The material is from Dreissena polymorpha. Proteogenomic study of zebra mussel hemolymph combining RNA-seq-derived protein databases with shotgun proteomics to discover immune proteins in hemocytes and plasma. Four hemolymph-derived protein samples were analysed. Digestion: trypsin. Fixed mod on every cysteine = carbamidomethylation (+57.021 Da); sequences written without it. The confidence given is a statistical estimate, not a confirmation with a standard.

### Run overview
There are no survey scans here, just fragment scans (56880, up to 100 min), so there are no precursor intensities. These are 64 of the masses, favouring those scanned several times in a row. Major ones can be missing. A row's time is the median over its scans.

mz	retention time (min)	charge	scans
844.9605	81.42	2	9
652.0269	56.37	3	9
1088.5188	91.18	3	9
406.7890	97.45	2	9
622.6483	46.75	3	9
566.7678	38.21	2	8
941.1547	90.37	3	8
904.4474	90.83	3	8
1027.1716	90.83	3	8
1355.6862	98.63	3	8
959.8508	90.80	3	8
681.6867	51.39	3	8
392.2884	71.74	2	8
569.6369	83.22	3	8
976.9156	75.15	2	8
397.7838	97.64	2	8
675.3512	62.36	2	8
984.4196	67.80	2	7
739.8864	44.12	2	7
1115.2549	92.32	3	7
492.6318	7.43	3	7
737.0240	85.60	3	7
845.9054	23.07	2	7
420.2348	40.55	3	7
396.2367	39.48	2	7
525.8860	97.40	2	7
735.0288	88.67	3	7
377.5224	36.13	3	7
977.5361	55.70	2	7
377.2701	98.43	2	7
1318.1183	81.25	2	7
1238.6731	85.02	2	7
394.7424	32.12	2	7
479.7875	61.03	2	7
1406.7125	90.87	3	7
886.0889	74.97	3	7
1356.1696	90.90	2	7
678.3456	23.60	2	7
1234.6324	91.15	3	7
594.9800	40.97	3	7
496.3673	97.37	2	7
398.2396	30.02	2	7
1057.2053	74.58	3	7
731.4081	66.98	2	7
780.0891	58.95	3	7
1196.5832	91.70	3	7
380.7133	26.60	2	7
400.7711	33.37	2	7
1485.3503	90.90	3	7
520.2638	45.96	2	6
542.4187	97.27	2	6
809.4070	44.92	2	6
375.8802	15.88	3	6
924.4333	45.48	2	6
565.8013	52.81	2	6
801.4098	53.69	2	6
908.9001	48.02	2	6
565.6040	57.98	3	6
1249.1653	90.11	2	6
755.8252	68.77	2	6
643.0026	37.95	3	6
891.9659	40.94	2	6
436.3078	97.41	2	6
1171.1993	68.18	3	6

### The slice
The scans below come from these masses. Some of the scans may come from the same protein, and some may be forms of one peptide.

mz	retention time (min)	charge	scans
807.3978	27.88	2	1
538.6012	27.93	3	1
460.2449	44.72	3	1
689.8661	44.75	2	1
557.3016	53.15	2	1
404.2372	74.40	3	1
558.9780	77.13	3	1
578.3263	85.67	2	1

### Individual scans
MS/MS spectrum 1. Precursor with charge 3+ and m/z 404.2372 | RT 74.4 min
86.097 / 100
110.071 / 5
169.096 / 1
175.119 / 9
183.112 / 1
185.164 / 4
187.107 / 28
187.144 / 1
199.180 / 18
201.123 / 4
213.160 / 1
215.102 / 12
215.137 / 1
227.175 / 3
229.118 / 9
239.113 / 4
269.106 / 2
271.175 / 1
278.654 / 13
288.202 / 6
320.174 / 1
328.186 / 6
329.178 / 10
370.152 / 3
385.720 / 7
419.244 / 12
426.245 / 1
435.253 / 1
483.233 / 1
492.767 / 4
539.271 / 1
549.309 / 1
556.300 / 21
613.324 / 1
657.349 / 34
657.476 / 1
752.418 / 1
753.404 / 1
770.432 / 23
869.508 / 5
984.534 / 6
Sequences that fit: {"ILDVLTHMLR": "very high"}
Peak labels: 175.119 -> y1, 288.202 -> y2, 419.244 -> y3, 556.300 -> y4, 278.654 -> y4++, 657.349 -> y5, 329.178 -> y5++, 770.432 -> y6, 385.720 -> y6++, 869.508 -> y7, 435.253 -> y7++, 984.534 -> y8, 492.767 -> y8++, 549.309 -> y9++, 227.175 -> b2, 271.175 -> y2-NH3, 539.271 -> y4-NH3, 320.174 -> y5-H2O++, 752.418 -> y6-H2O, 753.404 -> y6-NH3, 426.245 -> y7-H2O++, 199.180 -> a2, 185.164 -> int. VL-CO, 187.107 -> int. DV-CO, 187.144 -> int. LT-CO, 201.123 -> int. LD-CO, 213.160 -> int. VL, 215.102 -> int. DV, 215.137 -> int. LT, 229.118 -> int. LD, 239.113 -> int. TH, 269.106 -> int. HM, 328.186 -> int. LDV, 370.152 -> int. THM, 86.097 -> imm L/I, 110.071 -> imm H

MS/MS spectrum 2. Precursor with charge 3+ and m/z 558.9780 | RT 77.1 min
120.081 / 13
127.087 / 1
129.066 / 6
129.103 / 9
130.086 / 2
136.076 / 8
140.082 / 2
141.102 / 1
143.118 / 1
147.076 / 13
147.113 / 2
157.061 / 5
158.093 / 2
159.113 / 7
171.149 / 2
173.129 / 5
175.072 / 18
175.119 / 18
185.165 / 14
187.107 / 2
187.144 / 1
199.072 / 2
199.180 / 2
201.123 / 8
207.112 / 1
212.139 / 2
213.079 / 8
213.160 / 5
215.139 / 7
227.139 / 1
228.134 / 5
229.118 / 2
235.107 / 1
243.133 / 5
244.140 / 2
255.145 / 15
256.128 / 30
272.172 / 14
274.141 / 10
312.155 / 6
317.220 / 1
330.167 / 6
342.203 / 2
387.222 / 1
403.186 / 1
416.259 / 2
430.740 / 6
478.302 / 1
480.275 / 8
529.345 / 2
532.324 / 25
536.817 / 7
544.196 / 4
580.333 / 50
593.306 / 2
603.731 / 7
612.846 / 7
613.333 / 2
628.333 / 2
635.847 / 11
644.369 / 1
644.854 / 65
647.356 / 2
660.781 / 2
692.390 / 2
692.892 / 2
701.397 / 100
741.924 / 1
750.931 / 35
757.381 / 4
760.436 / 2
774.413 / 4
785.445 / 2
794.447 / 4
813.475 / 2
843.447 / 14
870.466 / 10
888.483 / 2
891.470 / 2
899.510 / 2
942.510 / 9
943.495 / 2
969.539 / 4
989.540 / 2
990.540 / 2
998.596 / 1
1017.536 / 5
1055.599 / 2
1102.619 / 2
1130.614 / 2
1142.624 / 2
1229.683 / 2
Sequences that fit: {"SSVLESLVGRDFLPR": "very high"}
Peak labels: 175.119 -> y1, 272.172 -> y2, 532.324 -> y4, 647.356 -> y5, 430.740 -> y7++, 480.275 -> y8++, 536.817 -> y9++, 580.333 -> y10++, 644.854 -> y11++, 701.397 -> y12++, 750.931 -> y13++, 794.447 -> y14++, 175.072 -> b2, 274.141 -> b3, 387.222 -> b4, 158.093 -> y1-NH3, 255.145 -> y2-NH3, 785.445 -> y6-H2O, 843.447 -> y7-NH3, 942.510 -> y8-NH3, 1055.599 -> y9-NH3, 1142.624 -> y10-NH3, 635.847 -> y11-H2O++, 692.390 -> y12-H2O++, 741.924 -> y13-H2O++, 157.061 -> b2-H2O, 256.128 -> b3-H2O, 147.076 -> a2, 159.113 -> int. SV-CO, 173.129 -> int. SL-CO, 185.165 -> int. VL-CO, 187.107 -> int. SV, 201.123 -> int. SL, 213.160 -> int. VL, 215.139 -> int. LE-CO, 243.133 -> int. LE, 312.155 -> int. LES-H2O, 330.167 -> int. LES, 342.203 -> int. VLE, 120.081 -> imm F, 692.892 -> y12-H2O++ isotope

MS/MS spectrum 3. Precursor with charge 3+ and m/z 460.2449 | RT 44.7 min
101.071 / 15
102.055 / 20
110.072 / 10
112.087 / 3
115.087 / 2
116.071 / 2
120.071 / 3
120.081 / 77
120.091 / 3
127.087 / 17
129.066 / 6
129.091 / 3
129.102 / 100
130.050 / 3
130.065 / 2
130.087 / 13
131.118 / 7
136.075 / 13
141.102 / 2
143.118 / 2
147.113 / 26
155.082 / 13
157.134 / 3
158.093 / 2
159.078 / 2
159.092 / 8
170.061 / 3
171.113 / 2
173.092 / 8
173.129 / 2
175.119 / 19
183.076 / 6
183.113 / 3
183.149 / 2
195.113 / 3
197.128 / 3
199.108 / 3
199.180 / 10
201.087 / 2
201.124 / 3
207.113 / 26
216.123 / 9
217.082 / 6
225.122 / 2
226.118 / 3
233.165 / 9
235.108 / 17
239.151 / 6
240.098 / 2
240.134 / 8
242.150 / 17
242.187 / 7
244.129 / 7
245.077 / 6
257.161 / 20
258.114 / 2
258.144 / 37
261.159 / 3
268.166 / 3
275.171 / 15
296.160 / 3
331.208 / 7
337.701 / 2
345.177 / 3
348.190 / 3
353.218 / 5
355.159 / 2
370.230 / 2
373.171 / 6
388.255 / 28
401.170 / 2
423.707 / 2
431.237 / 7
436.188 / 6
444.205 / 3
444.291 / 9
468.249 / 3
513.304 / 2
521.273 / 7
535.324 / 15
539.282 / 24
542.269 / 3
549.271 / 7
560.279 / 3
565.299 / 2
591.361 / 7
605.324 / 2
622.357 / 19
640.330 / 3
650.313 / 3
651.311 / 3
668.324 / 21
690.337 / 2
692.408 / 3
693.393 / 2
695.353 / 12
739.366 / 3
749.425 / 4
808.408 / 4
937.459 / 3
Sequences that fit: {"EALKDEASFLQK": "very high"}
Peak labels: 147.113 -> y1, 275.171 -> y2, 388.255 -> y3, 535.324 -> y4, 268.166 -> y4++, 622.357 -> y5, 693.393 -> y6, 937.459 -> y8, 201.087 -> b2, 129.102 -> y1-H2O, 130.087 -> y1-NH3, 257.161 -> y2-H2O, 258.144 -> y2-NH3, 605.324 -> y5-NH3, 183.076 -> b2-H2O, 296.160 -> b3-H2O, 539.282 -> b5-H2O, 668.324 -> b6-H2O, 739.366 -> b7-H2O, 102.055 -> a1, 173.092 -> a2, 348.190 -> int. SFL, 355.159 -> int. KDE-H2O, 373.171 -> int. KDE, 101.071 -> imm Q, 120.081 -> imm F

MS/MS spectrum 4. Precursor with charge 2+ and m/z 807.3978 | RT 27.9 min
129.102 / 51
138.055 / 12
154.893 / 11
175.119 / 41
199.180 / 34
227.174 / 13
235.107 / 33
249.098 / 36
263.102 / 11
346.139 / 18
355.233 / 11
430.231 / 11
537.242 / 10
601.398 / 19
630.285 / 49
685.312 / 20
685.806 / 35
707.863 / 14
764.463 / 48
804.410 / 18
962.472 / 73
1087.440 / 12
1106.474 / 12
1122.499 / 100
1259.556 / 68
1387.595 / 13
Sequences that fit: {"IIQHCGTQQEMLR": "very high"}
Peak labels: 175.119 -> y1, 962.472 -> y8, 1122.499 -> y9, 1259.556 -> y10, 630.285 -> y10++, 227.174 -> b2, 355.233 -> b3, 685.312 -> y11-H2O++, 199.180 -> a2

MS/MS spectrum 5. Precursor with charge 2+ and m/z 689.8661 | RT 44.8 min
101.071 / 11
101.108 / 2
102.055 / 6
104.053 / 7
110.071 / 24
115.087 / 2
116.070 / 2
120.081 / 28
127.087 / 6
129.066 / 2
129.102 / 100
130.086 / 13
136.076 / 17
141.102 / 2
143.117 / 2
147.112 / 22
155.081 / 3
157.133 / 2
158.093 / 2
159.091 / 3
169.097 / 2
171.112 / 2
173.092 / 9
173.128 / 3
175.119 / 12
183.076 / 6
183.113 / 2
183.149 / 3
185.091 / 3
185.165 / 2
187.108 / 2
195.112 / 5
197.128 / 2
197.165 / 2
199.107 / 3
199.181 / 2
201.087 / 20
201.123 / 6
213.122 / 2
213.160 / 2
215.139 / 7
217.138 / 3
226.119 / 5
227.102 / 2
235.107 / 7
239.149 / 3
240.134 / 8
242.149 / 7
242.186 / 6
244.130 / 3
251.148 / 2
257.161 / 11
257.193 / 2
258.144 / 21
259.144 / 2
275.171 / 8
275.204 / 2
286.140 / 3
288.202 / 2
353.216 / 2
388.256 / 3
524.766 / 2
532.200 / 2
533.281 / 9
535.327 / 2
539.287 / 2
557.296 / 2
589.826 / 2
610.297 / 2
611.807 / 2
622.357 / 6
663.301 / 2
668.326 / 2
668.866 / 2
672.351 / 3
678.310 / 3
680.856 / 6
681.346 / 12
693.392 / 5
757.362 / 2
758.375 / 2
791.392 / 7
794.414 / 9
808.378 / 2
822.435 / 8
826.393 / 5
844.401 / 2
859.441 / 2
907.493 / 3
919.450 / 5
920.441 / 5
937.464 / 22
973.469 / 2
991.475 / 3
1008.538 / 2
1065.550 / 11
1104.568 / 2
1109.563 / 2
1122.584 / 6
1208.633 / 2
Same neutral mass as scan 3, at another charge and at about the same time. Shared peaks include that scan's b2, y1, y2, y3, y4, y5, y6 and y8.
Sequences that fit: {"EALKDEASFLQK": "very high"}
Peak labels: 147.112 -> y1, 275.171 -> y2, 388.256 -> y3, 535.327 -> y4, 622.357 -> y5, 693.392 -> y6, 822.435 -> y7, 937.464 -> y8, 1065.550 -> y9, 533.281 -> y9++, 589.826 -> y10++, 201.087 -> b2, 557.296 -> b5, 757.362 -> b7, 844.401 -> b8, 991.475 -> b9, 1104.568 -> b10, 129.102 -> y1-H2O, 130.086 -> y1-NH3, 257.161 -> y2-H2O, 258.144 -> y2-NH3, 919.450 -> y8-H2O, 920.441 -> y8-NH3, 524.766 -> y9-NH3++, 183.076 -> b2-H2O, 539.287 -> b5-H2O, 668.326 -> b6-H2O, 826.393 -> b8-H2O, 973.469 -> b9-H2O, 102.055 -> a1, 173.092 -> a2, 680.856 -> parent-H2O++, 681.346 -> parent-NH3++, 235.107 -> int. SF, 242.149 -> int. LQ, 242.186 -> int. LK, 244.130 -> int. KD, 101.071 -> imm Q, 101.108 -> imm K, 120.081 -> imm F

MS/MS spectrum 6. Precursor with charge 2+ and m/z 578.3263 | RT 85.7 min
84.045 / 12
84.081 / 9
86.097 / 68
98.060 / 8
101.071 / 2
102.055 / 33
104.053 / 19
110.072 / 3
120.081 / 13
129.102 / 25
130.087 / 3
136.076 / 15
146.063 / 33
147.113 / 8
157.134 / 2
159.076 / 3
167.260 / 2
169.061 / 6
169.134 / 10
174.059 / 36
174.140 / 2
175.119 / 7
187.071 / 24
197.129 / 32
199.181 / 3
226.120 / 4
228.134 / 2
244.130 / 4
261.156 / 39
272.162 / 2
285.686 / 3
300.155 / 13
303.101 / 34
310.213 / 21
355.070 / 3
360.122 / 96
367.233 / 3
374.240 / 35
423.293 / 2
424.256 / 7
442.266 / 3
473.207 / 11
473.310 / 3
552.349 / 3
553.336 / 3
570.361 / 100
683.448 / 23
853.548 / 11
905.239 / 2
Sequences that fit: {"[+42.0106]-MEGLIPVINK": "very high"}
Peak labels: 147.113 -> y1, 261.156 -> y2, 374.240 -> y3, 473.310 -> y4, 570.361 -> y5, 285.686 -> y5++, 683.448 -> y6, 853.548 -> y8, 174.059 -> b1, 303.101 -> b2, 360.122 -> b3, 473.207 -> b4, 129.102 -> y1-H2O, 130.087 -> y1-NH3, 244.130 -> y2-NH3, 553.336 -> y5-NH3, 146.063 -> a1, 159.076 -> int. EG-CO, 169.061 -> int. EG-H2O, 169.134 -> int. PV-CO, 187.071 -> int. EG, 197.129 -> int. PV, 228.134 -> int. IN, 300.155 -> int. EGL, 310.213 -> int. IPV, 423.293 -> int. LIPV, 424.256 -> int. PVIN, 84.045 -> imm E-H2O, 84.081 -> imm K-NH3, 86.097 -> imm L/I, 102.055 -> imm E, 104.053 -> imm M

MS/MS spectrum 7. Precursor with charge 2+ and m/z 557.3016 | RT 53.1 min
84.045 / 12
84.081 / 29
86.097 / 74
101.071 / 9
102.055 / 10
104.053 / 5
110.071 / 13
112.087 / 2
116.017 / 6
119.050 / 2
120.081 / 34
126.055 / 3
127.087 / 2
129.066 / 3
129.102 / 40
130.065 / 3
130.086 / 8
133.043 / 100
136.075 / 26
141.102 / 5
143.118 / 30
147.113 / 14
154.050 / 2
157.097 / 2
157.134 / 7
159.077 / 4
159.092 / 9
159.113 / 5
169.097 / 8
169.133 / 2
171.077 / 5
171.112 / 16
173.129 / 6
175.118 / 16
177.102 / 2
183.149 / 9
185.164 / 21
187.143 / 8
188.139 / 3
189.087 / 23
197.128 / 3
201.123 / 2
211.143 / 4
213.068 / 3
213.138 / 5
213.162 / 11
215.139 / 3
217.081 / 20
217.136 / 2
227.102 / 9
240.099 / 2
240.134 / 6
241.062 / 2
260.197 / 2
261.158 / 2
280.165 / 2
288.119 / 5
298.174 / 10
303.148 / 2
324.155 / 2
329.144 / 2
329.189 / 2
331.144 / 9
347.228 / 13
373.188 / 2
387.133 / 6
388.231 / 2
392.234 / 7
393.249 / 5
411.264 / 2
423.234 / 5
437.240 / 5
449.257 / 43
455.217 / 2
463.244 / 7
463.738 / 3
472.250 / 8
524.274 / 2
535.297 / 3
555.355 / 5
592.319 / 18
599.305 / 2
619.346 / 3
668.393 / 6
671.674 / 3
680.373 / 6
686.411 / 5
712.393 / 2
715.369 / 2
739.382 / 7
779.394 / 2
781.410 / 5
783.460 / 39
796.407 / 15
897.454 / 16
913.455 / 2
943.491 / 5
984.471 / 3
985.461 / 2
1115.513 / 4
Sequences that fit: {"GLCPEPISLK": "very high"}
Peak labels: 147.113 -> y1, 260.197 -> y2, 347.228 -> y3, 686.411 -> y6, 783.460 -> y7, 392.234 -> y7++, 943.491 -> y8, 472.250 -> y8++, 171.112 -> b2, 331.144 -> b3, 129.102 -> y1-H2O, 130.086 -> y1-NH3, 668.393 -> y6-H2O, 463.244 -> y8-H2O++, 463.738 -> y8-NH3++, 143.118 -> a2, 303.148 -> a3, 280.165 -> int. PIS-H2O, 298.174 -> int. PIS, 324.155 -> int. PEP, 387.133 -> int. CPE, 437.240 -> int. PEPI, 524.274 -> int. PEPIS, 84.045 -> imm E-H2O, 84.081 -> imm K-NH3, 86.097 -> imm L/I, 102.055 -> imm E, 133.043 -> imm C(cam)

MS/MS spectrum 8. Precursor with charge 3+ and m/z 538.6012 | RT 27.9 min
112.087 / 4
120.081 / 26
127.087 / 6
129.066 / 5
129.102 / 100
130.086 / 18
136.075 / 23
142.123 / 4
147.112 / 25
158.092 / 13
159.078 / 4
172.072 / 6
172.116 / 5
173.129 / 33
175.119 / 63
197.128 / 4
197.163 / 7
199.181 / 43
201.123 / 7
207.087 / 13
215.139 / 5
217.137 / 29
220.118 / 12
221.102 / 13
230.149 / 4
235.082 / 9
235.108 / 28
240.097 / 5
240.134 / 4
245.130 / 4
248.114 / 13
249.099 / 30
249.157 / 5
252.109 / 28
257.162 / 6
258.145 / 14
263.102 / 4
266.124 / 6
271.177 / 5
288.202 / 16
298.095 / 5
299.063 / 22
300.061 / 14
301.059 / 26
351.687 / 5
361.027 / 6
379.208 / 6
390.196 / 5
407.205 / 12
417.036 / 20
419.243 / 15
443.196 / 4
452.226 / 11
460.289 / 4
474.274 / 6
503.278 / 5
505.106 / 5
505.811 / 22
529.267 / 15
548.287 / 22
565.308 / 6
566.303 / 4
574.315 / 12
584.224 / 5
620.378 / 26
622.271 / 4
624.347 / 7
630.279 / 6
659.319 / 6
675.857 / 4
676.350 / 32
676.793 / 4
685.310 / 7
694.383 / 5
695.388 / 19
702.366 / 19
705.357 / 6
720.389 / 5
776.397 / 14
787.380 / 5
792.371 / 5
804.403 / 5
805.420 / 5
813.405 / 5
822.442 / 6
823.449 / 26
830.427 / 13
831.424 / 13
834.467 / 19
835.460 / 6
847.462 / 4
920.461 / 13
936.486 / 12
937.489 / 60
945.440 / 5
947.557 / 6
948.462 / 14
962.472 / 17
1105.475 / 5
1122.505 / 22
The same neutral mass as scan 4, at another charge and at about the same time. Recurring here: scan 4's y1, y8, y9 and y10++.
Sequences that fit: {"IIQHCGTQQEMLR": "very high"}
Peak labels: 175.119 -> y1, 288.202 -> y2, 419.243 -> y3, 548.287 -> y4, 676.350 -> y5, 804.403 -> y6, 962.472 -> y8, 1122.505 -> y9, 630.279 -> y10++, 158.092 -> y1-NH3, 271.177 -> y2-NH3, 659.319 -> y5-NH3, 787.380 -> y6-NH3, 945.440 -> y8-NH3, 1105.475 -> y9-NH3, 685.310 -> y11-H2O++, 199.181 -> a2, 379.208 -> int. IQH, 112.087 -> imm R-NH3

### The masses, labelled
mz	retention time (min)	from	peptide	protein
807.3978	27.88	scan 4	IIQHCGTQQEMLR	dynamin GTPase (A0A9D4H239)
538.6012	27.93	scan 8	IIQHCGTQQEMLR	dynamin GTPase (A0A9D4H239)
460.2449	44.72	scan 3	EALKDEASFLQK	dynamin GTPase (A0A9D4H239)
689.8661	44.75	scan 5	EALKDEASFLQK	dynamin GTPase (A0A9D4H239)
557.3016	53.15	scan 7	GLCPEPISLK	dynamin GTPase (A0A9D4H239)
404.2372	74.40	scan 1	ILDVLTHMLR	dynamin GTPase (A0A9D4H239)
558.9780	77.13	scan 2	SSVLESLVGRDFLPR	dynamin GTPase (A0A9D4H239)
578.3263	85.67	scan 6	[+42.0106]-MEGLIPVINK	dynamin GTPase (A0A9D4H239)

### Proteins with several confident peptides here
- Scans 1, 2, 3, 4, 5, 6, 7 and 8: 6 peptides of dynamin GTPase (DPMN_129949, A0A9D4H239). These scans cover residues 1-10, 39-53, 125-134, 261-272, 443-455 and 463-472 of its 713 residues.